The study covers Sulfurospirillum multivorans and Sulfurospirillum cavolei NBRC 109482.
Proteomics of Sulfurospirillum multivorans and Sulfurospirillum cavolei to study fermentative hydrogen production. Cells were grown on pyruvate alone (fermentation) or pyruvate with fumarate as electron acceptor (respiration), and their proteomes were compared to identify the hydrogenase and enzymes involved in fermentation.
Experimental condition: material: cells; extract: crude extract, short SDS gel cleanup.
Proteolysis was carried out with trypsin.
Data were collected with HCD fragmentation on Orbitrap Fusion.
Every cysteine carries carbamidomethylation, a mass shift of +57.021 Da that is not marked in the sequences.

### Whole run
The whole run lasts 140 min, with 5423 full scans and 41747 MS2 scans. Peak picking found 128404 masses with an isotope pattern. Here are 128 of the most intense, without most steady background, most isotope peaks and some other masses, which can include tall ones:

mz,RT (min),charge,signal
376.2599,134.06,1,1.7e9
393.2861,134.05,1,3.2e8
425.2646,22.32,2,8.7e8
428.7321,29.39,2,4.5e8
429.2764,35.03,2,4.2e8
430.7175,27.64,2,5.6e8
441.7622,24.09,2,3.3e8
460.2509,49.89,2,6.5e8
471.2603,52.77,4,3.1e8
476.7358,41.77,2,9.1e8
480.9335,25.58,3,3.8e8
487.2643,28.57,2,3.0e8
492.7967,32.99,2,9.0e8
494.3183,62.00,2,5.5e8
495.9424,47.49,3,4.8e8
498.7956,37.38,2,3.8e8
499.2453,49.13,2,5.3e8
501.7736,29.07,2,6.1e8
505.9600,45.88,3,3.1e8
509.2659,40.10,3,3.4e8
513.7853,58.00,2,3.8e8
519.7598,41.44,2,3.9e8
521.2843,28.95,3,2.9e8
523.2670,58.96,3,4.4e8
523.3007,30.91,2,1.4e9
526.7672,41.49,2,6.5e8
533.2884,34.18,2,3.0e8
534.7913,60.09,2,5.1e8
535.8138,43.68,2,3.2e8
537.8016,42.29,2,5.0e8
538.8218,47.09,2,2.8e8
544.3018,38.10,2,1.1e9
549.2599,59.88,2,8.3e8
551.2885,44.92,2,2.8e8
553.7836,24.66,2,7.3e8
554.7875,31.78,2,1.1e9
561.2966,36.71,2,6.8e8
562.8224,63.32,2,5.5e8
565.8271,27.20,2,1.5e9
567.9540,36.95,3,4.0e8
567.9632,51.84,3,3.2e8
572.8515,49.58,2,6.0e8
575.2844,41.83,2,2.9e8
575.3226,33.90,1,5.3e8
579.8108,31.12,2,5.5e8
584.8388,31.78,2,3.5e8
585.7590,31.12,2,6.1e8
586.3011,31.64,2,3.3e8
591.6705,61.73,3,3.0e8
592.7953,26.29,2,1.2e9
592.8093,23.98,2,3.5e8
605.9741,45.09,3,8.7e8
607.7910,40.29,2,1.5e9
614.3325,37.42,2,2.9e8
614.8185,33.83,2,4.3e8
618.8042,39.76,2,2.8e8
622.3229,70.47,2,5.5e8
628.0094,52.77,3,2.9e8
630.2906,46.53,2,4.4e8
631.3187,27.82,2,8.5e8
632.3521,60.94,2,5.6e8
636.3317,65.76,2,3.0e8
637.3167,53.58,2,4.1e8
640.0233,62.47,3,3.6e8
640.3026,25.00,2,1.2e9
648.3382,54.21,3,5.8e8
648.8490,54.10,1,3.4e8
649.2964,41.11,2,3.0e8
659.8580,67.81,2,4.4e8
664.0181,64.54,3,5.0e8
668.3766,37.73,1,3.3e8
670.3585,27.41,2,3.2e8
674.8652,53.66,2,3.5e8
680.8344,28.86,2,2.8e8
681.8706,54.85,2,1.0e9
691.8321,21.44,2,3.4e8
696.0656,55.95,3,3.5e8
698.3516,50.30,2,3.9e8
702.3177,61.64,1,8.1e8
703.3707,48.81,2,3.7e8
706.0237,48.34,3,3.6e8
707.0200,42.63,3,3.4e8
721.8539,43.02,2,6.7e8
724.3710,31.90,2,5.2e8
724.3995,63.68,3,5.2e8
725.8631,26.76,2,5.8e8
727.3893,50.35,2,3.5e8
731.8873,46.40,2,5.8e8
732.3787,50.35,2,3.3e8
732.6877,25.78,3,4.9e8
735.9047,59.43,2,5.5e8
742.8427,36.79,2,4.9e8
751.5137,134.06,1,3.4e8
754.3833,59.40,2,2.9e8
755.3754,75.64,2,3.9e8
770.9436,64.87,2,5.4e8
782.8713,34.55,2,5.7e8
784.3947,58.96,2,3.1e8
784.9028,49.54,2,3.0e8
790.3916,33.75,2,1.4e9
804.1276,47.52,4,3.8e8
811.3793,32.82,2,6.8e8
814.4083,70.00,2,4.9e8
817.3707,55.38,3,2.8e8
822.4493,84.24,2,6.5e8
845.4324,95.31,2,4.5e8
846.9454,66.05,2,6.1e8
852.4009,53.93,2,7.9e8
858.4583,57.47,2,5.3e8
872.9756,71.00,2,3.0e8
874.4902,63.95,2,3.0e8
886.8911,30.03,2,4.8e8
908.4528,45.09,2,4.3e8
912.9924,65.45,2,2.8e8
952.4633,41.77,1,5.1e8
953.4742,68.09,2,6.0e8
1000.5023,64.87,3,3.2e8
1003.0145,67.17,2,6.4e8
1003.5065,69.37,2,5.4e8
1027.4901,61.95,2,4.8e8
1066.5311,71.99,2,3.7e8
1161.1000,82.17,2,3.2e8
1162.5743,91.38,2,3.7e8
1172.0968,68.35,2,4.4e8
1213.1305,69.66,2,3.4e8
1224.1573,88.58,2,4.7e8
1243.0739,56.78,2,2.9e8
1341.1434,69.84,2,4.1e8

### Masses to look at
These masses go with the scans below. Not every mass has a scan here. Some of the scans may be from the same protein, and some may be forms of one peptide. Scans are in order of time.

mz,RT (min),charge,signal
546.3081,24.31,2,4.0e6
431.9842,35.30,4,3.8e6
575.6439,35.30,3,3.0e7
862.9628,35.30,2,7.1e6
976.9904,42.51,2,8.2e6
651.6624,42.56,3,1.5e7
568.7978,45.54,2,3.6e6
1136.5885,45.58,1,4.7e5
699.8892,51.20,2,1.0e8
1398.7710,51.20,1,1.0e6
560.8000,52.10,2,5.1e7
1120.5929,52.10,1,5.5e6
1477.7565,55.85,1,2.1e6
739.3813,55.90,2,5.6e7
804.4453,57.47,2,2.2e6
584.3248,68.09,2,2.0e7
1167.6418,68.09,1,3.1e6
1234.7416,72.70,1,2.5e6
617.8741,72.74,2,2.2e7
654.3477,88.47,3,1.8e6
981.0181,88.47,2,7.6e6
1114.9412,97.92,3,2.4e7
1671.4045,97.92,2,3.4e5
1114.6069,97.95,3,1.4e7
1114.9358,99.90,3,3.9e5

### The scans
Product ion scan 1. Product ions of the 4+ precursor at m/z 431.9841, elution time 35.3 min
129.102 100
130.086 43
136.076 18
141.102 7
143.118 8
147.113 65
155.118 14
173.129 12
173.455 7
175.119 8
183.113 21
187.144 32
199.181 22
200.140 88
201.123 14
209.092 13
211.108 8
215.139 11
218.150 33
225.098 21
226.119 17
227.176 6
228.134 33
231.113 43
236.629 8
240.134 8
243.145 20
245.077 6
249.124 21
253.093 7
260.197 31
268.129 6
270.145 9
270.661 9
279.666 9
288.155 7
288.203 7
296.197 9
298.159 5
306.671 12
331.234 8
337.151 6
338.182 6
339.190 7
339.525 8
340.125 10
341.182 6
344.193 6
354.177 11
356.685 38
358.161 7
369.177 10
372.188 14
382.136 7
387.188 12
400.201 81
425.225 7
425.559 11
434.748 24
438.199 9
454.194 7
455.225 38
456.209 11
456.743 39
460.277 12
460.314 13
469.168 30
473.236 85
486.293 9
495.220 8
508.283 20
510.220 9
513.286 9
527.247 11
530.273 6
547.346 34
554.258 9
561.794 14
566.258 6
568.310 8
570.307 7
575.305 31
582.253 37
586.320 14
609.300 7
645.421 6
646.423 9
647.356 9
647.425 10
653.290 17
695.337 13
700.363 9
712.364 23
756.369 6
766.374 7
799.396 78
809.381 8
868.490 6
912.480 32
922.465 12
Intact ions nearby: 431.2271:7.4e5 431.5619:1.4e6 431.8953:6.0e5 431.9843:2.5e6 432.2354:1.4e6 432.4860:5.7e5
Call: NKETINIISHDEIAK - 99%
Source protein: D-3-phosphoglycerate dehydrogenase (serA, A0AA86DXH8)
Marked peaks: 129.102 = y1-H2O | 130.086 = y1-NH3 | 147.113 = y1 | 187.144 = int. TI-CO | 199.181 = int. II-CO | 200.140 = y2-H2O | 201.123 = y2-NH3 | 215.139 = int. TI | 218.150 = y2 | 225.098 = int. SH | 226.119 = b2-NH3 | 227.176 = int. II | 228.134 = int. IN | 243.145 = b2 | 245.077 = int. DE | 253.093 = int. HD | 288.155 = y5^2 | 331.234 = y3 | 338.182 = int. ISH | 339.190 = y12^4 | 340.125 = int. SHD | 344.193 = a3 | 354.177 = b3-H2O | 356.685 = y6^2 | 358.161 = int. DEI | 372.188 = b3 | 382.136 = int. HDE | 400.201 = y7^2 | 455.225 = b4-H2O | 456.209 = b4-NH3 | 456.743 = y8^2 | 460.277 = y4 | 469.168 = int. SHDE | 473.236 = b4 | 495.220 = int. HDEI | 513.286 = y9^2 | 561.794 = y10-NH3^2 | 568.310 = b5-H2O | 570.307 = y10^2 | 575.305 = y5 | 586.320 = b5 | 695.337 = y6-NH3 | 700.363 = b6 | 712.364 = y6 | 799.396 = y7 | 912.480 = y8

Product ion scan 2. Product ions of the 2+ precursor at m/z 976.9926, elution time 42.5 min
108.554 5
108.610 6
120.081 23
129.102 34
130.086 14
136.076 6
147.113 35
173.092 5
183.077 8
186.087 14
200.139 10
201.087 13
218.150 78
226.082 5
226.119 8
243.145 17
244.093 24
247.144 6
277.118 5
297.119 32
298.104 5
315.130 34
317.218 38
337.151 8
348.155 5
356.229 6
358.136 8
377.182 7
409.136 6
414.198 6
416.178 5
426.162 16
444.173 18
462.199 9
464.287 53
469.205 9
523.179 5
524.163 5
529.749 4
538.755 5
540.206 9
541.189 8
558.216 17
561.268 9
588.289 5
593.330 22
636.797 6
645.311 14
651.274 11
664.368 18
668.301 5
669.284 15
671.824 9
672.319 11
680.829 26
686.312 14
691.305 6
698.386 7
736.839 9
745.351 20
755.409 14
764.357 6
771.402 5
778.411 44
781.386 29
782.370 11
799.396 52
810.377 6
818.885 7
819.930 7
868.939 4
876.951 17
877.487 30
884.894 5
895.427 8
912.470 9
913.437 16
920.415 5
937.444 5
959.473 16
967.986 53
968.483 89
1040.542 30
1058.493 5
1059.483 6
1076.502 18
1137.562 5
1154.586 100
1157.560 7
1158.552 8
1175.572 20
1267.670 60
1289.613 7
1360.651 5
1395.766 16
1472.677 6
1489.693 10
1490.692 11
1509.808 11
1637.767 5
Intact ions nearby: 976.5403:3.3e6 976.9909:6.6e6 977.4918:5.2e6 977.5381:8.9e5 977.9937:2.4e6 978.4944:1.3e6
Call: EANENKINYVNAEFVAK - 99%
Source protein: D-3-phosphoglycerate dehydrogenase (serA, A0AA86DXH8)
Marked peaks: 120.081 = imm(F) | 129.102 = y1-H2O | 130.086 = y1-NH3 | 136.076 = imm(Y) | 147.113 = y1 | 173.092 = a2 | 183.077 = b2-H2O | 186.087 = int. AN | 200.139 = y2-H2O | 201.087 = b2 | 218.150 = y2 | 226.082 = int. NE-H2O | 243.145 = int. NK | 244.093 = int. NE | 247.144 = int. FV | 277.118 = int. EF | 297.119 = b3-H2O | 298.104 = b3-NH3 | 315.130 = b3 | 317.218 = y3 | 348.155 = int. AEF | 356.229 = int. NKI | 358.136 = int. NEN | 377.182 = int. NYV | 414.198 = int. VNAE | 416.178 = a4 | 426.162 = b4-H2O | 444.173 = b4 | 462.199 = int. NAEF | 464.287 = y4 | 529.749 = b9-H2O^2 | 538.755 = b9^2 | 540.206 = b5-H2O | 541.189 = b5-NH3 | 558.216 = b5 | 588.289 = b10^2 | 593.330 = y5 | 636.797 = b11-NH3^2 | 645.311 = b11^2 | 664.368 = y6 | 668.301 = b6-H2O | 669.284 = b6-NH3 | 671.824 = b12-H2O^2 | 672.319 = b12-NH3^2 | 680.829 = b12^2 | 686.312 = b6 | 698.386 = y12^2 | 736.839 = b13-NH3^2 | 745.351 = b13^2 | 755.409 = y13^2 | 771.402 = a7 | 778.411 = y7 | 781.386 = b7-H2O | 782.370 = b7-NH3 | 799.396 = b7 | 810.377 = b14-NH3^2 | 818.885 = b14^2 | 819.930 = y14^2 | 876.951 = y15^2 | 877.487 = y8 | 895.427 = b8-H2O | 912.470 = y16^2 | 913.437 = b8 | 967.986 = prec-H2O^2 | 968.483 = prec-NH3^2 | 1040.542 = y9 | 1058.493 = b9-H2O | 1059.483 = b9-NH3 | 1076.502 = b9 | 1137.562 = y10-NH3 | 1154.586 = y10 | 1157.560 = b10-H2O | 1158.552 = b10-NH3 | 1175.572 = b10 | 1267.670 = y11 | 1289.613 = b11 | 1360.651 = b12 | 1395.766 = y12 | 1472.677 = b13-NH3 | 1489.693 = b13 | 1490.692 = b13+i | 1509.808 = y13

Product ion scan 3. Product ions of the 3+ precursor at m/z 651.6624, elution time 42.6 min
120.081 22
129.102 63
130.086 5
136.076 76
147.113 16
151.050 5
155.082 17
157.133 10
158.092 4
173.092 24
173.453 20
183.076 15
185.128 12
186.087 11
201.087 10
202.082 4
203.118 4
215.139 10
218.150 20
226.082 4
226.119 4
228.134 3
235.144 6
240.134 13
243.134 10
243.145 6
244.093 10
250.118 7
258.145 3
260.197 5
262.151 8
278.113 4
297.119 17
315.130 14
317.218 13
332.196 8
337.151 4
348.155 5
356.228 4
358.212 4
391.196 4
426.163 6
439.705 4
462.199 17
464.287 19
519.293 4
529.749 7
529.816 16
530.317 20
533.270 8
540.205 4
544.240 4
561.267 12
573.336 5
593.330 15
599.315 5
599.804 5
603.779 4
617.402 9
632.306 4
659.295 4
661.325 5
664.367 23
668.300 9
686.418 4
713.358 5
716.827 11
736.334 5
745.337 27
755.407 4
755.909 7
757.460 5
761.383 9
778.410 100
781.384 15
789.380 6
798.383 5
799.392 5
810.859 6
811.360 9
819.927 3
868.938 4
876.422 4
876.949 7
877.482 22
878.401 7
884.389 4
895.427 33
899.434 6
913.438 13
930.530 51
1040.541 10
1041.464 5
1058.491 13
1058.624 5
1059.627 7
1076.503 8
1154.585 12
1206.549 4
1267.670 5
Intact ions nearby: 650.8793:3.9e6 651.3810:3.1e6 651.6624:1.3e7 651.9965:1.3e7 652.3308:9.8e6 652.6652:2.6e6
The same neutral mass as scan 2, in a different charge state and at about the same time. The peaks in common include scan 2's y7, y8, y9, y10, y11, y13^2, y14^2 and y15^2.
Call: EANENKINYVNAEFVAK - 99%
Source protein: D-3-phosphoglycerate dehydrogenase (serA, A0AA86DXH8)
Marked peaks: 120.081 = imm(F) | 129.102 = y1-H2O | 130.086 = y1-NH3 | 136.076 = imm(Y) | 147.113 = y1 | 158.092 = int. AN-CO | 173.092 = a2 | 183.076 = b2-H2O | 186.087 = int. AN | 201.087 = b2 | 218.150 = y2 | 226.082 = int. NE-H2O | 228.134 = int. IN | 243.145 = int. NK | 244.093 = int. NE | 250.118 = int. NY-CO | 278.113 = int. NY | 297.119 = b3-H2O | 315.130 = b3 | 317.218 = y3 | 348.155 = int. AEF | 356.228 = int. NKI | 391.196 = b7-H2O^2 | 426.163 = b4-H2O | 462.199 = int. NAEF | 464.287 = y4 | 519.293 = int. KINY | 529.749 = b9-H2O^2 | 540.205 = b5-H2O | 593.330 = y5 | 664.367 = y6 | 668.300 = b6-H2O | 755.407 = y13^2 | 755.909 = y13^2+i | 761.383 = y7-NH3 | 778.410 = y7 | 781.384 = b7-H2O | 799.392 = b7 | 819.927 = y14^2 | 876.949 = y15^2 | 877.482 = y8 | 895.427 = b8-H2O | 913.438 = b8 | 1040.541 = y9 | 1058.491 = b9-H2O | 1076.503 = b9 | 1154.585 = y10 | 1267.670 = y11
Probable second peptide in the scan: IAFMGPEGSYTHQAAESR, 3+, precursor 651.30. Ions: 185.128 = b2 | 262.151 = y2 | 332.196 = b3 | 533.270 = y5 | 661.325 = y6 | 798.383 = y7 | 899.434 = y8 | 1206.549 = y11

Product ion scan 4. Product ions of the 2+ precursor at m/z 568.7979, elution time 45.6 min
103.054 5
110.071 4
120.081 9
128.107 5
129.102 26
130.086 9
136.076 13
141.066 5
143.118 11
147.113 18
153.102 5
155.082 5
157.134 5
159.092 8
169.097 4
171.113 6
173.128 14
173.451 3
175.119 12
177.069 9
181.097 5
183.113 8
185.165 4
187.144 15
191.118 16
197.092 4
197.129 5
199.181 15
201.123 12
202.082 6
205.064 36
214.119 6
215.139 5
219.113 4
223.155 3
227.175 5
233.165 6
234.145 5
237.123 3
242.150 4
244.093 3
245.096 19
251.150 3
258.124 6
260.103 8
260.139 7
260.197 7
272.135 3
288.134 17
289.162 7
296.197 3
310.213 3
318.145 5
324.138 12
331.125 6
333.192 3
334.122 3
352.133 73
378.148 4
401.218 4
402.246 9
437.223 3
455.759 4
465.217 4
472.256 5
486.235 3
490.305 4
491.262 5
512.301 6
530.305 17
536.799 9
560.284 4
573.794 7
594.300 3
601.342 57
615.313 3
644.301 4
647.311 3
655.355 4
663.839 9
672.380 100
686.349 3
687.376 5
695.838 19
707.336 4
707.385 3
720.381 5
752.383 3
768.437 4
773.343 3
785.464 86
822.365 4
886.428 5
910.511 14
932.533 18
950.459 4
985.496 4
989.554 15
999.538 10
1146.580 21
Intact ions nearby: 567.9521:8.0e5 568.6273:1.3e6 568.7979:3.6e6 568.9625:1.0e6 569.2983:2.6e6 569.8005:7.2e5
Call: M(ox)GFLAAQLNR - 99%
Source protein: D-3-phosphoglycerate dehydrogenase (serA, A0AA86DXH8)
Marked peaks: 120.081 = imm(F) | 141.066 = b2-CH4SO | 175.119 = y1 | 177.069 = a2 | 205.064 = b2 | 242.150 = int. QL | 272.135 = y2-NH3 | 288.134 = b3-CH4SO | 289.162 = y2 | 324.138 = a3 | 334.122 = b3-H2O | 352.133 = b3 | 401.218 = b4-CH4SO | 402.246 = y3 | 437.223 = a4 | 465.217 = b4 | 472.256 = b5-CH4SO | 530.305 = y4 | 536.799 = prec-CH4SO^2 | 560.284 = prec-NH3^2 | 601.342 = y5 | 655.355 = y6-NH3 | 672.380 = y6 | 768.437 = y7-NH3 | 785.464 = y7 | 932.533 = y8 | 989.554 = y9

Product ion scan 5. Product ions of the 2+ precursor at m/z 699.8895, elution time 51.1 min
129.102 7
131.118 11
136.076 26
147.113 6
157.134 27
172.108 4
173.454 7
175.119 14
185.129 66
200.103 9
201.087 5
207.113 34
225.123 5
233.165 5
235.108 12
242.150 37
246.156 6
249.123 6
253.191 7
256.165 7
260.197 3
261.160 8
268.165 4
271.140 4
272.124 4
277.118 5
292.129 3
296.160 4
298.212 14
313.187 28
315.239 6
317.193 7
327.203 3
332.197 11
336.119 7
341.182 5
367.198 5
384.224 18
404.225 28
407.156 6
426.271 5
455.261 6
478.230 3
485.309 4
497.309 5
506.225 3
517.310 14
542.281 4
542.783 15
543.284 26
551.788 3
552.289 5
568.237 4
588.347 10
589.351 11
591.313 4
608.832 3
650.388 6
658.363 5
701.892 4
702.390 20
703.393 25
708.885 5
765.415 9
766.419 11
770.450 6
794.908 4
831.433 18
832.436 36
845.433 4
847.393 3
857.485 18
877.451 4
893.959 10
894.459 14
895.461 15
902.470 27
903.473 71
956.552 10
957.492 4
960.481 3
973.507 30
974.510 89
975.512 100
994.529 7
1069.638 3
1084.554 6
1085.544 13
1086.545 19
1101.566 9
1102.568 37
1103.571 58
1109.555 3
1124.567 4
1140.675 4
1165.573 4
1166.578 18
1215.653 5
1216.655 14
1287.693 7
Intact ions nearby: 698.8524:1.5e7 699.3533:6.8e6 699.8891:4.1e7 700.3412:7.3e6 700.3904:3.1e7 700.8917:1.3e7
Call: IAIQAAENAISAAR - 99%
Source protein: D-3-phosphoglycerate dehydrogenase (serA, A0AA86DXH8)
Marked peaks: 157.134 = a2 | 175.119 = y1 | 185.129 = b2 | 246.156 = y2 | 271.140 = int. QAA | 272.124 = int. AAE | 298.212 = b3 | 313.187 = int. AIQ | 317.193 = y3 | 384.224 = int. AIQA | 404.225 = y4 | 426.271 = b4 | 497.309 = b5 | 517.310 = y5 | 542.281 = y11-H2O^2 | 588.347 = y6 | 702.390 = y7 | 831.433 = y8 | 902.470 = y9 | 973.507 = y10 | 1101.566 = y11

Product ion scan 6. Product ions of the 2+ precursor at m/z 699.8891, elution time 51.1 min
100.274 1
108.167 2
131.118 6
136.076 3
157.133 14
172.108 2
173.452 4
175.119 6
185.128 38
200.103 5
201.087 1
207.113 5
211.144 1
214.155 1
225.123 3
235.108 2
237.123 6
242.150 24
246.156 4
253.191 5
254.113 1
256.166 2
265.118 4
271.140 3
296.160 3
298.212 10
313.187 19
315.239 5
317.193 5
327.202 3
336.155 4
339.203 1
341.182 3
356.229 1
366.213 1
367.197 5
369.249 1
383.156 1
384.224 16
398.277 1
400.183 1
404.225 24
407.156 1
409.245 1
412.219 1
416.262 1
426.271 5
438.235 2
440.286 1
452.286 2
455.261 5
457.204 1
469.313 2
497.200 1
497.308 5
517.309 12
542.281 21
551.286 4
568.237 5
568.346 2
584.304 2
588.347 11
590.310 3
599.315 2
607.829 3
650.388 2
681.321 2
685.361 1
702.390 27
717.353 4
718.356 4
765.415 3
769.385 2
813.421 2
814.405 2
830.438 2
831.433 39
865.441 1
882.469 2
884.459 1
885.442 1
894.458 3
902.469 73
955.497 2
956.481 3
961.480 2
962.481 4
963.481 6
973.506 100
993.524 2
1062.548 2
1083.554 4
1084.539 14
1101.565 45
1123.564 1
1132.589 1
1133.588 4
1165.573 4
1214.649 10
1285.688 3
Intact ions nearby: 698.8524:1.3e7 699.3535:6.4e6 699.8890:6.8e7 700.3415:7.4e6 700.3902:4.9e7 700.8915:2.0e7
Same precursor as scan 5 and at about the same time. Recurring here: scan 5's y4, y5, y6, y7, y8, y9, y10 and y11.
Call: IAIQAAENAISAAR - 99%
Source protein: D-3-phosphoglycerate dehydrogenase (serA, A0AA86DXH8)
Marked peaks: 157.133 = a2 | 172.108 = int. QA-CO | 175.119 = y1 | 185.128 = b2 | 200.103 = int. QA | 201.087 = int. AE | 214.155 = int. IQ-CO | 242.150 = int. IQ | 246.156 = y2 | 271.140 = int. QAA | 298.212 = b3 | 313.187 = int. AIQ | 317.193 = y3 | 384.224 = int. AIQA | 398.277 = a4 | 400.183 = int. QAAE | 404.225 = y4 | 409.245 = b4-NH3 | 426.271 = b4 | 469.313 = a5 | 497.308 = b5 | 517.309 = y5 | 542.281 = y11-H2O^2 | 551.286 = y11^2 | 568.346 = b6 | 588.347 = y6 | 599.315 = y12-NH3^2 | 607.829 = y12^2 | 685.361 = y7-NH3 | 702.390 = y7 | 813.421 = y8-H2O | 814.405 = y8-NH3 | 831.433 = y8 | 865.441 = b9-NH3 | 882.469 = b9 | 884.459 = y9-H2O | 885.442 = y9-NH3 | 902.469 = y9 | 955.497 = y10-H2O | 956.481 = y10-NH3 | 973.506 = y10 | 1083.554 = y11-H2O | 1084.539 = y11-NH3 | 1101.565 = y11 | 1214.649 = y12 | 1285.688 = y13
Probable second peptide in the scan: TYAVMIGEDIQR, 2+, precursor 698.35. Ions: 265.118 = b2 | 336.155 = b3 | 416.262 = y3 | 717.353 = y6 | 830.438 = y7 | 961.480 = y8

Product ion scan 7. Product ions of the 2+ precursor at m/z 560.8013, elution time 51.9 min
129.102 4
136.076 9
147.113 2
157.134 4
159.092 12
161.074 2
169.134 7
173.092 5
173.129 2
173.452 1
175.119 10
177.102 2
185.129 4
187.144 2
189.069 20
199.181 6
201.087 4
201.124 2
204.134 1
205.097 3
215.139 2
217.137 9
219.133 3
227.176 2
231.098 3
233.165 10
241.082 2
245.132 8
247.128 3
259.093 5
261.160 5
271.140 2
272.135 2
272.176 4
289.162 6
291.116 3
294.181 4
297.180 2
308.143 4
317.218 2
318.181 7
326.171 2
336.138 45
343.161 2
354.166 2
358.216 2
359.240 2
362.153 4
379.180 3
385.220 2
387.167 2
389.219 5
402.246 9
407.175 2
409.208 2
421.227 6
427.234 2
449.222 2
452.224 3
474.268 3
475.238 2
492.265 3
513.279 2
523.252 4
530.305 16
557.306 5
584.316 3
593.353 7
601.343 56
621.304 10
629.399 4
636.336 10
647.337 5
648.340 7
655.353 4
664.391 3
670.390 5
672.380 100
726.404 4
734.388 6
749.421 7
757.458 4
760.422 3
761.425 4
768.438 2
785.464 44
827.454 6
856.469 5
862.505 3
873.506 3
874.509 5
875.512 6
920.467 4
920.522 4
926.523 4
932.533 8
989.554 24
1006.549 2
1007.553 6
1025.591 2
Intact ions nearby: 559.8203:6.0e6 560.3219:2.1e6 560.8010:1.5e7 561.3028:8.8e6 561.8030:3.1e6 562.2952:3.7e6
Compared with scan 4, this peptide measures about 15.99 Da lighter. Shared peaks include that scan's y2, y3, y4, y5, y6, y7, y8 and y9. Moved by the same mass: scan 4's b2 to 189.069, b3 to 336.138, b4 to 449.222.
Call: MGFLAAQLNR - 99%
Source protein: D-3-phosphoglycerate dehydrogenase (serA, A0AA86DXH8)
Marked peaks: 157.134 = int. LA-CO | 161.074 = a2 | 175.119 = y1 | 177.102 = int. GF-CO | 185.129 = int. LA | 189.069 = b2 | 205.097 = int. GF | 233.165 = int. FL-CO | 261.160 = int. FL | 271.140 = int. AAQ | 272.135 = y2-NH3 | 289.162 = y2 | 308.143 = a3 | 318.181 = int. GFL | 336.138 = b3 | 385.220 = y3-NH3 | 389.219 = int. GFLA | 402.246 = y3 | 421.227 = a4 | 427.234 = int. AQLN | 449.222 = b4 | 513.279 = y4-NH3 | 530.305 = y4 | 584.316 = y5-NH3 | 601.343 = y5 | 655.353 = y6-NH3 | 672.380 = y6 | 768.438 = y7-NH3 | 785.464 = y7 | 932.533 = y8 | 989.554 = y9
Probable second peptide in the scan: ISYQEVLLR, 2+, precursor 560.82. Ions: 201.124 = b2 | 629.399 = y5 | 757.458 = y6 | 920.522 = y7 | 1007.553 = y8

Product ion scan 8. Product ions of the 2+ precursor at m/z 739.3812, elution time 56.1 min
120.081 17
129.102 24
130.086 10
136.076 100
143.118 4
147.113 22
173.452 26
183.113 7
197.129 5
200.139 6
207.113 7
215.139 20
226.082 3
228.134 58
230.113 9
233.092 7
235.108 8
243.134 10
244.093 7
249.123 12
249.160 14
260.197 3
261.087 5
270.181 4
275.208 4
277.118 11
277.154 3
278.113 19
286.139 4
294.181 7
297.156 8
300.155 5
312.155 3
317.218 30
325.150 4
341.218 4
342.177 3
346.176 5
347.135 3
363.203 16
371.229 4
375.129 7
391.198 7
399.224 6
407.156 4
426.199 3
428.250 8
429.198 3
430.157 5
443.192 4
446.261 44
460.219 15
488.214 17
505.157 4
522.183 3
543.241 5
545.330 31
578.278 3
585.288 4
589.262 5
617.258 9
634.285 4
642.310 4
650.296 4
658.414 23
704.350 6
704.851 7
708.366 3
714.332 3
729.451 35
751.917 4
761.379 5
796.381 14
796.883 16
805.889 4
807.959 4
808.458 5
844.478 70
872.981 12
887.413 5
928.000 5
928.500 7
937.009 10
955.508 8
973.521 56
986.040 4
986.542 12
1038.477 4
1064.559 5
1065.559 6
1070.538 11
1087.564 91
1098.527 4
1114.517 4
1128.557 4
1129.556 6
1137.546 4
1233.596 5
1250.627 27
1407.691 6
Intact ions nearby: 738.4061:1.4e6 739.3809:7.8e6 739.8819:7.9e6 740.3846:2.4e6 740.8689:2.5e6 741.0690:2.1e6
Call: GGLYNEDALVEGIK - 99%
Source protein: D-3-phosphoglycerate dehydrogenase (serA, A0AA86DXH8)
Marked peaks: 129.102 = y1-H2O | 130.086 = y1-NH3 | 136.076 = imm(Y) | 147.113 = y1 | 200.139 = a3 | 226.082 = int. NE-H2O | 228.134 = b3 | 244.093 = int. NE | 249.160 = int. LY-CO | 260.197 = y2 | 277.154 = int. LY | 278.113 = int. YN | 286.139 = int. VEG | 300.155 = int. DAL | 317.218 = y3 | 363.203 = a4 | 391.198 = b4 | 399.224 = int. DALV | 407.156 = int. YNE | 428.250 = y4-H2O | 429.198 = int. EDAL | 430.157 = int. NEDA | 446.261 = y4 | 488.214 = b5-NH3 | 522.183 = int. YNED | 545.330 = y5 | 617.258 = b6-NH3 | 634.285 = b6 | 658.414 = y6 | 729.451 = y7 | 844.478 = y8 | 955.508 = y9-H2O | 973.521 = y9 | 1070.538 = y10-NH3 | 1087.564 = y10 | 1233.596 = y11-NH3 | 1250.627 = y11

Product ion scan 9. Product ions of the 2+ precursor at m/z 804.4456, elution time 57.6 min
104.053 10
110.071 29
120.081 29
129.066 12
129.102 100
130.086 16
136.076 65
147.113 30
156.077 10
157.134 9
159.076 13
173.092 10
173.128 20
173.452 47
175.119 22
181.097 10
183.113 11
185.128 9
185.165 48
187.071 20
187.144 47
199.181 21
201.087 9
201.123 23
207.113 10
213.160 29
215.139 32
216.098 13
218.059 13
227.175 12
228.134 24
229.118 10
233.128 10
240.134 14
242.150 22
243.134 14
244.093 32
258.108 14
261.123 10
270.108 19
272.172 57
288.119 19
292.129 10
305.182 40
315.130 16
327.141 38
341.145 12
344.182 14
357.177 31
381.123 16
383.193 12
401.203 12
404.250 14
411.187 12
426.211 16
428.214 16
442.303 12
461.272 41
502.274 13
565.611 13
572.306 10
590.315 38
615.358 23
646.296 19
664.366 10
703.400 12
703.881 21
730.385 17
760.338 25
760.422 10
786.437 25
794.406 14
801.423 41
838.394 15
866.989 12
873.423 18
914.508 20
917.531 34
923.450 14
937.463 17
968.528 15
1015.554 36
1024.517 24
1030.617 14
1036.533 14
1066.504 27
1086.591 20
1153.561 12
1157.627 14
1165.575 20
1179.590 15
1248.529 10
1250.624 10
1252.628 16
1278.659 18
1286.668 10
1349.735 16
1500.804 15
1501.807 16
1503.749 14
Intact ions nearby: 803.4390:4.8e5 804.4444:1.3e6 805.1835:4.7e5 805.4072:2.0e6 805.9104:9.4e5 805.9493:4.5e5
Call: SIKLELEGEIGGYAK with an M+1 precursor - 85%
Source protein: D-3-phosphoglycerate dehydrogenase (serA, A0AA86DXH8)
Marked peaks: 129.102 = y1-H2O | 130.086 = y1-NH3 | 136.076 = imm(Y) | 147.113 = y1 | 173.128 = a2 | 183.113 = b2-H2O | 201.123 = b2 | 442.303 = b4 | 703.881 = y13^2 | 760.422 = y14^2 | 794.406 = y8 | 923.450 = y9 | 1036.533 = y10 | 1165.575 = y11 | 1278.659 = y12

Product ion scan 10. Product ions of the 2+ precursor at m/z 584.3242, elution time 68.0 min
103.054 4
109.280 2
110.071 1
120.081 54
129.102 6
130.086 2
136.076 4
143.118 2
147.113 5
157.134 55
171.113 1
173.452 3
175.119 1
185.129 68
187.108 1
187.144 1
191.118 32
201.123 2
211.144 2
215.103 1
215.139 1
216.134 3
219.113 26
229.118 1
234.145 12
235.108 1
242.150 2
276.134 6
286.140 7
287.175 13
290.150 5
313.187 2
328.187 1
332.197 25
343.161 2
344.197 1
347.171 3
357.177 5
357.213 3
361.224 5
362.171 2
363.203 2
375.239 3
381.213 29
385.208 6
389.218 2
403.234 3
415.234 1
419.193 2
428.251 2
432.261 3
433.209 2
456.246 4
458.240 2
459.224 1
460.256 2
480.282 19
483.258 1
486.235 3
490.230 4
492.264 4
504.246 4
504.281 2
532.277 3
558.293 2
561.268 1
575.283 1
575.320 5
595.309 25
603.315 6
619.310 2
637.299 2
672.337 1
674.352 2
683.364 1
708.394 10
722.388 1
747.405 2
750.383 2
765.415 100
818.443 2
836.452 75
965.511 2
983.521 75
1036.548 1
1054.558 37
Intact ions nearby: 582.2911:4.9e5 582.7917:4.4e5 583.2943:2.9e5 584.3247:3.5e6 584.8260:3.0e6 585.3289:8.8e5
Call: IAFAGIDVFSK - 99%
Source protein: D-3-phosphoglycerate dehydrogenase (serA, A0AA86DXH8)
Marked peaks: 120.081 = imm(F) | 129.102 = y1-H2O | 130.086 = y1-NH3 | 143.118 = int. GI-CO | 147.113 = y1 | 157.134 = a2 | 171.113 = int. GI | 185.129 = b2 | 187.108 = int. DV-CO | 191.118 = int. AF-CO | 201.123 = int. ID-CO | 215.103 = int. DV | 216.134 = y2-H2O | 219.113 = int. AF | 229.118 = int. ID | 234.145 = y2 | 235.108 = int. FS | 242.150 = int. AGI | 276.134 = int. FAG | 286.140 = int. GID | 290.150 = int. AFA | 328.187 = int. IDV | 332.197 = b3 | 347.171 = int. AFAG | 357.177 = int. AGID | 362.171 = int. DVF | 363.203 = y3-H2O | 375.239 = a4 | 381.213 = y3 | 385.208 = int. GIDV | 389.218 = int. FAGI | 403.234 = b4 | 432.261 = a5 | 460.256 = b5 | 480.282 = y4 | 483.258 = y9-H2O^2 | 492.264 = y9^2 | 575.320 = prec-H2O^2 | 595.309 = y5 | 708.394 = y6 | 747.405 = y7-H2O | 765.415 = y7 | 818.443 = y8-H2O | 836.452 = y8 | 965.511 = y9-H2O | 983.521 = y9 | 1036.548 = y10-H2O | 1054.558 = y10

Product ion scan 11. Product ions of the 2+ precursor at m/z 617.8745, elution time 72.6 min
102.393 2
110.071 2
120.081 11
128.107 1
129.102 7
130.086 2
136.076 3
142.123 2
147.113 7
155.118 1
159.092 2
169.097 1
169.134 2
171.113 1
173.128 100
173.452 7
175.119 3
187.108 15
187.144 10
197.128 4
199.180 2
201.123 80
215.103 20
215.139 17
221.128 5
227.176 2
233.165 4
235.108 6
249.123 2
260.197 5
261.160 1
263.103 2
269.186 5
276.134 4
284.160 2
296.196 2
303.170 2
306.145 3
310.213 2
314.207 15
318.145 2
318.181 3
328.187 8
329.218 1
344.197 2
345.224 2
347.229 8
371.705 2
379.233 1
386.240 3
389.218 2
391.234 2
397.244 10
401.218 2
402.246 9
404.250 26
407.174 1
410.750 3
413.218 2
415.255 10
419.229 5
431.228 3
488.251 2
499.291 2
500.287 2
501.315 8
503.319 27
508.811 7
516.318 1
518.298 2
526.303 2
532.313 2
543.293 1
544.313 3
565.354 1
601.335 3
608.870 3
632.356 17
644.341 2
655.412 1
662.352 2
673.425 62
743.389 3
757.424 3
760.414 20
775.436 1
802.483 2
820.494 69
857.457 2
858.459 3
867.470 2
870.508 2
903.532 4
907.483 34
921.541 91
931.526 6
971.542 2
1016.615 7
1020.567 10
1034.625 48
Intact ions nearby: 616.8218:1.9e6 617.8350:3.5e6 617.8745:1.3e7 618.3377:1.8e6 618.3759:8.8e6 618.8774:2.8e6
Call: SLLTFGIVGSLK - 99%
Source protein: D-3-phosphoglycerate dehydrogenase (serA, A0AA86DXH8)
Marked peaks: 120.081 = imm(F) | 129.102 = y1-H2O | 130.086 = y1-NH3 | 147.113 = y1 | 171.113 = int. GI | 173.128 = a2 | 187.144 = int. LT-CO | 197.128 = int. LT-H2O | 199.180 = int. LL-CO | 201.123 = b2 | 215.139 = int. LT | 221.128 = int. TF-CO | 227.176 = int. LL | 249.123 = int. TF | 260.197 = y2 | 296.196 = b3-H2O | 306.145 = int. TFG | 314.207 = b3 | 318.181 = int. FGI | 329.218 = y3-H2O | 347.229 = y3 | 386.240 = y4-H2O | 397.244 = b4-H2O | 404.250 = y4 | 410.750 = y8^2 | 415.255 = b4 | 419.229 = int. LTFG | 503.319 = y5 | 508.811 = y10-H2O^2 | 544.313 = b5-H2O | 565.354 = y11-H2O^2 | 601.335 = b6-H2O | 608.870 = prec-H2O^2 | 655.412 = y7-H2O | 673.425 = y7 | 802.483 = y8-H2O | 820.494 = y8 | 870.508 = b9-H2O | 903.532 = y9-H2O | 921.541 = y9 | 1016.615 = y10-H2O | 1034.625 = y10
Probable second peptide in the scan: DVIFQMVGGLR, 2+, precursor 617.83. Ions: 175.119 = y1 | 215.103 = b2 | 328.187 = b3 | 345.224 = y3 | 402.246 = y4 | 501.315 = y5 | 632.356 = y6 | 760.414 = y7 | 907.483 = y8 | 1020.567 = y9

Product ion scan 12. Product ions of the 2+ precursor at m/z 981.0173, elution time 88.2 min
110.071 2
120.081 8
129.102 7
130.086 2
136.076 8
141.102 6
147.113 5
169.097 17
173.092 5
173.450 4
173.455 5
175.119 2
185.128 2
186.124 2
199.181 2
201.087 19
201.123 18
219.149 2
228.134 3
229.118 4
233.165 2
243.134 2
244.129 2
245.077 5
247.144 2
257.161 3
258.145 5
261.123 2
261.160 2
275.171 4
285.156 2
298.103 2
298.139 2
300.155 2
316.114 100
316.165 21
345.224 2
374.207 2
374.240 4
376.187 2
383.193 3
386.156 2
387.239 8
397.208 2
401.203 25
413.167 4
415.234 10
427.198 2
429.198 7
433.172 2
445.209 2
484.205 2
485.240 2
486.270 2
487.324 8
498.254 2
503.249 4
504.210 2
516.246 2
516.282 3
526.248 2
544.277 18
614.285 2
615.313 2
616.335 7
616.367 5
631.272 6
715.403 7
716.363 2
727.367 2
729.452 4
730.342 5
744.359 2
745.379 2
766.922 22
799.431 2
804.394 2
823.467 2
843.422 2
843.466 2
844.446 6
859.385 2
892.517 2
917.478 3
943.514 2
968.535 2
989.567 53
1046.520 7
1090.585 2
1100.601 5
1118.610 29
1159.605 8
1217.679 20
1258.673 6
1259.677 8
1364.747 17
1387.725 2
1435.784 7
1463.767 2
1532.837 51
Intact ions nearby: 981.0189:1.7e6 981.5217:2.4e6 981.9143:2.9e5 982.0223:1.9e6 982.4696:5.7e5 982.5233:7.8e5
Call: AEDIPAFVEPYLELVQK - 99%
Source protein: D-3-phosphoglycerate dehydrogenase (serA, A0AA86DXH8)
Marked peaks: 120.081 = imm(F) | 129.102 = y1-H2O | 130.086 = y1-NH3 | 136.076 = imm(Y) | 141.102 = int. PA-CO | 147.113 = y1 | 169.097 = int. PA | 173.092 = a2 | 201.087 = b2 | 201.123 = int. DI-CO | 219.149 = int. FV-CO | 228.134 = int. VQ | 229.118 = int. DI | 243.134 = int. LE | 245.077 = int. ED | 247.144 = int. FV | 257.161 = y2-H2O | 258.145 = y2-NH3 | 261.123 = int. PY | 275.171 = y2 | 298.103 = b3-H2O | 316.114 = b3 | 316.165 = int. PAF | 374.207 = int. PYL | 374.240 = y3 | 376.187 = int. FVE | 397.208 = int. DIPA | 401.203 = a4 | 415.234 = int. PAFV | 429.198 = b4 | 487.324 = y4 | 498.254 = a5 | 503.249 = int. EPYL | 526.248 = b5 | 544.277 = int. PAFVE | 616.335 = int. PYLEL | 616.367 = y5 | 715.403 = int. PYLELV | 716.363 = a7 | 729.452 = y6 | 744.359 = b7 | 766.922 = y13^2 | 823.467 = y14^2 | 843.422 = b8 | 892.517 = y7 | 989.567 = y8 | 1100.601 = y9-H2O | 1118.610 = y9 | 1217.679 = y10 | 1364.747 = y11 | 1435.784 = y12 | 1532.837 = y13

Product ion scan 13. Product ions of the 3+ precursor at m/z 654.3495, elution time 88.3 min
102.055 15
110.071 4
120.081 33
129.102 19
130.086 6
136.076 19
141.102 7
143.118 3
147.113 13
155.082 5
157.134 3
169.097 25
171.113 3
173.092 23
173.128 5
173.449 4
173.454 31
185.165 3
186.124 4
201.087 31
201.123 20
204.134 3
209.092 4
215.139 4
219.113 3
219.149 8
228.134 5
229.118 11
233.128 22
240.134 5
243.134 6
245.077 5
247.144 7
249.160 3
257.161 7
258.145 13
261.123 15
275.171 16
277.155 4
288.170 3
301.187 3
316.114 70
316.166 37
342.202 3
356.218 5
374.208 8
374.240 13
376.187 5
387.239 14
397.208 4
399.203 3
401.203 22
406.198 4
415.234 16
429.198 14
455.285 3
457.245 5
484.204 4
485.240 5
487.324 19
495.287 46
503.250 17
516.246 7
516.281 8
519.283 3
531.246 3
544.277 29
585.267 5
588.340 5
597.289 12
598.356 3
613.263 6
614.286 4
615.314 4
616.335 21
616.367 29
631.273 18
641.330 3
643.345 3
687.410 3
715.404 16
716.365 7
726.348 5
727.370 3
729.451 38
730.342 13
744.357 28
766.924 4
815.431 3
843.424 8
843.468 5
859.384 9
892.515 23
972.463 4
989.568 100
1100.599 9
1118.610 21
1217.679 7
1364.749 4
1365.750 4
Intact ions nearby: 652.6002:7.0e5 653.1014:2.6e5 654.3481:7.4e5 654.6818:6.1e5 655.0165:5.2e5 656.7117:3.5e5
Same neutral mass as scan 12, in a different charge state and at about the same time. Shared peaks include that scan's y5, y6, y7, y8, y9, y10, y11 and y13^2.
Call: AEDIPAFVEPYLELVQK - 99%
Source protein: D-3-phosphoglycerate dehydrogenase (serA, A0AA86DXH8)
Marked peaks: 102.055 = imm(E) | 120.081 = imm(F) | 129.102 = y1-H2O | 130.086 = y1-NH3 | 136.076 = imm(Y) | 141.102 = int. PA-CO | 147.113 = y1 | 169.097 = int. PA | 173.092 = a2 | 201.087 = b2 | 201.123 = int. DI-CO | 215.139 = int. LE-CO | 219.113 = int. AF | 219.149 = int. FV-CO | 228.134 = int. VQ | 229.118 = int. DI | 233.128 = int. PY-CO | 243.134 = int. LE | 245.077 = int. ED | 247.144 = int. FV | 249.160 = int. YL-CO | 257.161 = y2-H2O | 258.145 = y2-NH3 | 261.123 = int. PY | 275.171 = y2 | 277.155 = int. YL | 316.114 = b3 | 316.166 = int. PAF | 342.202 = int. ELV | 356.218 = int. LEL | 374.208 = int. PYL | 374.240 = y3 | 376.187 = int. FVE | 397.208 = int. DIPA | 401.203 = a4 | 406.198 = int. YLE | 415.234 = int. PAFV | 429.198 = b4 | 455.285 = int. LELV | 487.324 = y4 | 495.287 = y8^2 | 503.250 = int. EPYL | 519.283 = int. YLEL | 544.277 = int. PAFVE | 597.289 = b6 | 598.356 = y5-H2O | 616.335 = int. PYLEL | 616.367 = y5 | 641.330 = int. PAFVEP | 715.404 = int. PYLELV | 716.365 = a7 | 726.348 = b7-H2O | 729.451 = y6 | 744.357 = b7 | 766.924 = y13^2 | 815.431 = a8 | 843.424 = b8 | 892.515 = y7 | 972.463 = b9 | 989.568 = y8 | 1100.599 = y9-H2O | 1118.610 = y9 | 1217.679 = y10 | 1364.749 = y11 | 1365.750 = y11+i

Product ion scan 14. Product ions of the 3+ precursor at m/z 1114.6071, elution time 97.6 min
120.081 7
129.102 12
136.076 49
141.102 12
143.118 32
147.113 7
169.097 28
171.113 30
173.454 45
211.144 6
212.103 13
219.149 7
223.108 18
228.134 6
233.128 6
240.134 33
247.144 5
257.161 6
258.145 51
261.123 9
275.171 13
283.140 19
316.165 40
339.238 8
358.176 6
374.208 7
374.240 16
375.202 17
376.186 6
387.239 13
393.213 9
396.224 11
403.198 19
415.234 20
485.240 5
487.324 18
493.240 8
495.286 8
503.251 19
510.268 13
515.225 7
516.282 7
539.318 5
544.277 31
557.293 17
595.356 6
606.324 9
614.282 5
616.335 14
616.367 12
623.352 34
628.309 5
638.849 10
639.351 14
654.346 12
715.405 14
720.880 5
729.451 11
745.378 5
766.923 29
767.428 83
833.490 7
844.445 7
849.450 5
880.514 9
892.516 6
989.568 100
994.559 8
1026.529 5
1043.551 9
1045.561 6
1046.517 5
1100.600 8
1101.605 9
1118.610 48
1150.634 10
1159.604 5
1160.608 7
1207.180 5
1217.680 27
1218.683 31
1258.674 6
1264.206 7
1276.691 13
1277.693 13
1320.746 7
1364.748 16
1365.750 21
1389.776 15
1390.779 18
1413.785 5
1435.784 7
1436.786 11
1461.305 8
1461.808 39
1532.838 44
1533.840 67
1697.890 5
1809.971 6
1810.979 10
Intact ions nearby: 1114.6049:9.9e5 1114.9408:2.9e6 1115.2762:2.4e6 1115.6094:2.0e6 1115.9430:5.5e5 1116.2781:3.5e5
Relative to scan 13, this peptide measures about 1380.77 Da heavier. Shared peaks include scan 13's y6, y7, y8, y8^2, y9, y10, y11 and y13^2. Moved by the same mass: scan 13's b4 to 1809.971 (b17 here).
Call: GISYPNALNLPIKAEDIPAFVEPYLELVQK - 99%
Source protein: D-3-phosphoglycerate dehydrogenase (serA, A0AA86DXH8)
Marked peaks: 120.081 = imm(F) | 129.102 = y1-H2O | 136.076 = imm(Y) | 141.102 = int. PA-CO | 143.118 = a2 | 147.113 = y1 | 169.097 = int. PA | 171.113 = b2 | 211.144 = int. LP | 212.103 = int. PN | 219.149 = int. FV-CO | 228.134 = int. LN | 233.128 = int. YP-CO | 240.134 = b3-H2O | 247.144 = int. FV | 257.161 = y2-H2O | 258.145 = b3 | 261.123 = int. YP | 275.171 = y2 | 283.140 = int. PNA | 316.165 = int. PAF | 339.238 = int. PIK | 358.176 = int. FVE-H2O | 374.208 = int. PYL | 374.240 = y3 | 376.186 = int. FVE | 396.224 = int. PNAL | 403.198 = b4-H2O | 415.234 = int. PAFV | 487.324 = y4 | 495.286 = y8^2 | 503.251 = int. EPYL | 510.268 = int. PNALN | 539.318 = int. PIKAE | 544.277 = int. PAFVE | 616.335 = int. PYLEL | 616.367 = y5 | 623.352 = int. PNALNL | 654.346 = int. PIKAED | 715.405 = int. PYLELV | 729.451 = y6 | 766.923 = y13^2 | 892.516 = y7 | 989.568 = y8 | 1026.529 = b10-NH3 | 1043.551 = b10 | 1100.600 = y9-H2O | 1101.605 = y19^2 | 1118.610 = y9 | 1217.680 = y10 | 1218.683 = y10+i | 1364.748 = y11 | 1365.750 = y11+i | 1435.784 = y12 | 1436.786 = y12+i | 1461.305 = y26^2 | 1532.838 = y13 | 1533.840 = y27-H2O^2 | 1809.971 = b17 | 1810.979 = b17+i

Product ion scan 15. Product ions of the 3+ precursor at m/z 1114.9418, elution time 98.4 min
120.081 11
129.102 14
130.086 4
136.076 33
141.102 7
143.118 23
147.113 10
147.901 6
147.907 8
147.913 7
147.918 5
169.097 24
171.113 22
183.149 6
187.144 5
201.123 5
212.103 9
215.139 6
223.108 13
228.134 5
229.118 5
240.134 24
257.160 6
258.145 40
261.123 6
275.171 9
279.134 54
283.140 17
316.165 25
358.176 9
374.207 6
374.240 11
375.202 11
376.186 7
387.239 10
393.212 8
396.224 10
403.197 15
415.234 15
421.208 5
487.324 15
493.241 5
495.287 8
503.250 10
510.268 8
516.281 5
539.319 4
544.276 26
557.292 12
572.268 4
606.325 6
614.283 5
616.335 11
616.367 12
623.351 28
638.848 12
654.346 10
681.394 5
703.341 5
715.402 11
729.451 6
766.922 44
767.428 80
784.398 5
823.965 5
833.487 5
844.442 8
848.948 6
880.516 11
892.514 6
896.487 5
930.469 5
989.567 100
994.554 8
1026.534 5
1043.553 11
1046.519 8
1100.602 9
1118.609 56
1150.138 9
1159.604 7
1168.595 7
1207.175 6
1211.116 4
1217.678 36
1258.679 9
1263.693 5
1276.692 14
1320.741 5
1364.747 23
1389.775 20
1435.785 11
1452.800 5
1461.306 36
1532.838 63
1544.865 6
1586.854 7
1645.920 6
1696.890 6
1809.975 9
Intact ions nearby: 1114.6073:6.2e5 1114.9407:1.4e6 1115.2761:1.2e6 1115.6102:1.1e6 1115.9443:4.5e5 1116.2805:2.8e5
Call: GISYPNALNLPIKAEDIPAFVEPYLELVQK with an M+1 precursor - 99%
Source protein: D-3-phosphoglycerate dehydrogenase (serA, A0AA86DXH8)
Marked peaks: 120.081 = imm(F) | 129.102 = y1-H2O | 130.086 = y1-NH3 | 136.076 = imm(Y) | 141.102 = int. PA-CO | 143.118 = a2 | 147.113 = y1 | 169.097 = int. PA | 171.113 = b2 | 201.123 = int. IS | 212.103 = int. PN | 228.134 = int. LN | 229.118 = int. DI | 240.134 = b3-H2O | 257.160 = y2-H2O | 258.145 = b3 | 261.123 = int. YP | 275.171 = y2 | 283.140 = int. PNA | 316.165 = int. PAF | 358.176 = int. FVE-H2O | 374.207 = int. PYL | 374.240 = y3 | 376.186 = int. FVE | 393.212 = a4 | 396.224 = int. PNAL | 403.197 = b4-H2O | 415.234 = int. PAFV | 421.208 = b4 | 487.324 = y4 | 495.287 = y8^2 | 503.250 = int. EPYL | 510.268 = int. PNALN | 539.319 = int. PIKAE | 544.276 = int. PAFVE | 616.335 = int. PYLEL | 616.367 = y5 | 623.351 = int. PNALNL | 654.346 = int. PIKAED | 703.341 = b7 | 715.402 = int. PYLELV | 729.451 = y6 | 766.922 = y13^2 | 767.428 = y13^2+i | 848.948 = b16^2 | 892.514 = y7 | 896.487 = b17-H2O^2 | 930.469 = b9 | 989.567 = y8 | 1026.534 = b10-NH3 | 1043.553 = b10 | 1100.602 = y9-H2O | 1118.609 = y9 | 1150.138 = y20^2 | 1217.678 = y10 | 1263.693 = y22^2 | 1364.747 = y11 | 1435.785 = y12 | 1461.306 = y26^2 | 1532.838 = y13 | 1645.920 = y14 | 1696.890 = b16 | 1809.975 = b17

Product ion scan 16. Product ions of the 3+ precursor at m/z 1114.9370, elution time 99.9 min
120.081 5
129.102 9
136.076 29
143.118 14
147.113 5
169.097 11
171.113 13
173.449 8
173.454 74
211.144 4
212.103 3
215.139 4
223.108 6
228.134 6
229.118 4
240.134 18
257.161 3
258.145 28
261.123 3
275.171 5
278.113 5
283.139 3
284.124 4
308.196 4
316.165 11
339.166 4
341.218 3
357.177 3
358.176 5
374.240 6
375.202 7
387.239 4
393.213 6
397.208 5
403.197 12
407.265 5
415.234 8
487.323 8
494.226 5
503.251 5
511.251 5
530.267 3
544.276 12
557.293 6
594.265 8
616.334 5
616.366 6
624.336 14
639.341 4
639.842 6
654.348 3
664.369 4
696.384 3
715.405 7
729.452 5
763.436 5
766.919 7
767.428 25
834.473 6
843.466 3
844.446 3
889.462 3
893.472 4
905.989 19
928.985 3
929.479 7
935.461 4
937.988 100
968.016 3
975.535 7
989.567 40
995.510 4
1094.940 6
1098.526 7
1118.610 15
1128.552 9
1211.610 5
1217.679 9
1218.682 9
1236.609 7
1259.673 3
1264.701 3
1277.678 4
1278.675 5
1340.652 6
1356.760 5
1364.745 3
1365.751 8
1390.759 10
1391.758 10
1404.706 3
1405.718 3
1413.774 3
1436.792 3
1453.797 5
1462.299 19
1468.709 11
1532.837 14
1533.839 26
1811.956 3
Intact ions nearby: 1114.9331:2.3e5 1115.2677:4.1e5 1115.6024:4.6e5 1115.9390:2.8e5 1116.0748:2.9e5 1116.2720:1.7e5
Call: GISYPNALN(deam)LPIKAEDIPAFVEPYLELVQK - 45% / GISYPN(deam)ALNLPIKAEDIPAFVEPYLELVQK - 40%
Source protein: D-3-phosphoglycerate dehydrogenase (serA, A0AA86DXH8)
Marked peaks, taking the likeliest candidate: 120.081 = imm(F) | 129.102 = y1-H2O | 136.076 = imm(Y) | 143.118 = a2 | 147.113 = y1 | 171.113 = b2 | 240.134 = b3-H2O | 257.161 = y2-H2O | 258.145 = b3 | 275.171 = y2 | 283.139 = int. PNA | 316.165 = int. PAF | 341.218 = int. LVQ | 374.240 = y3 | 397.208 = int. DIPA | 403.197 = b4-H2O | 415.234 = int. PAFV | 487.323 = y4 | 503.251 = int. EPYL | 511.251 = int. PNALN(deam) | 544.276 = int. PAFVE | 616.334 = int. PYLEL | 616.366 = y5 | 624.336 = int. PNALN(deam)L | 654.348 = int. PIKAED | 715.405 = int. PYLELV | 729.452 = y6 | 766.919 = y13^2 | 905.989 = b17^2 | 989.567 = y8 | 1118.610 = y9 | 1217.679 = y10 | 1218.682 = y10+i | 1364.745 = y11 | 1365.751 = b13-NH3 | 1453.797 = b14 | 1532.837 = y13 | 1533.839 = y13+i

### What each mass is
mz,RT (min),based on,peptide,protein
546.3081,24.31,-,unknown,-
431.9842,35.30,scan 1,NKETINIISHDEIAK,serA
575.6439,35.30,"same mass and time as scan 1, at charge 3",NKETINIISHDEIAK,serA
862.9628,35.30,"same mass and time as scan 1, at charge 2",NKETINIISHDEIAK,serA
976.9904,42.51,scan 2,EANENKINYVNAEFVAK,serA
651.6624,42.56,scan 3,EANENKINYVNAEFVAK,serA
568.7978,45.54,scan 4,M(ox)GFLAAQLNR,serA
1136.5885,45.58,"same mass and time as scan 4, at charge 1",M(ox)GFLAAQLNR,serA
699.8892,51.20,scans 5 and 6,IAIQAAENAISAAR,serA
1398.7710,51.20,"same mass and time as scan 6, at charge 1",IAIQAAENAISAAR,serA
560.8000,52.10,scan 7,MGFLAAQLNR,serA
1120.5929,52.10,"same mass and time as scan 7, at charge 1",MGFLAAQLNR,serA
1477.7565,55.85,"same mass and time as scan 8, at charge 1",GGLYNEDALVEGIK,serA
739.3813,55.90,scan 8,GGLYNEDALVEGIK,serA
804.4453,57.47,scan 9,SIKLELEGEIGGYAK with an M+1 precursor,serA
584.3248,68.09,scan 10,IAFAGIDVFSK,serA
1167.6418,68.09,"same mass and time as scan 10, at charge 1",IAFAGIDVFSK,serA
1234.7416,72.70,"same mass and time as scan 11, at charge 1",SLLTFGIVGSLK,serA
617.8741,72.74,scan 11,SLLTFGIVGSLK,serA
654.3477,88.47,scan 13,AEDIPAFVEPYLELVQK,serA
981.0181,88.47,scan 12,AEDIPAFVEPYLELVQK,serA
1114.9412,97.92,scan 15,GISYPNALNLPIKAEDIPAFVEPYLELVQK with an M+1 precursor,serA
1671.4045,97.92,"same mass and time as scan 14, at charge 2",GISYPNALNLPIKAEDIPAFVEPYLELVQK,serA
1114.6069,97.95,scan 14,GISYPNALNLPIKAEDIPAFVEPYLELVQK,serA
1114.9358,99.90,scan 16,GISYPNALN(deam)LPIKAEDIPAFVEPYLELVQK (site uncertain),serA

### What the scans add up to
- Scans 1, 2, 3, 4, 5, 6, 7, 8, 9, 10, 11, 12, 13, 14, 15 and 16: 10 peptides of D-3-phosphoglycerate dehydrogenase (serA, A0AA86DXH8). These scans cover residues 209-223, 236-249, 253-263, 294-347 and 352-395 of its 528 residues.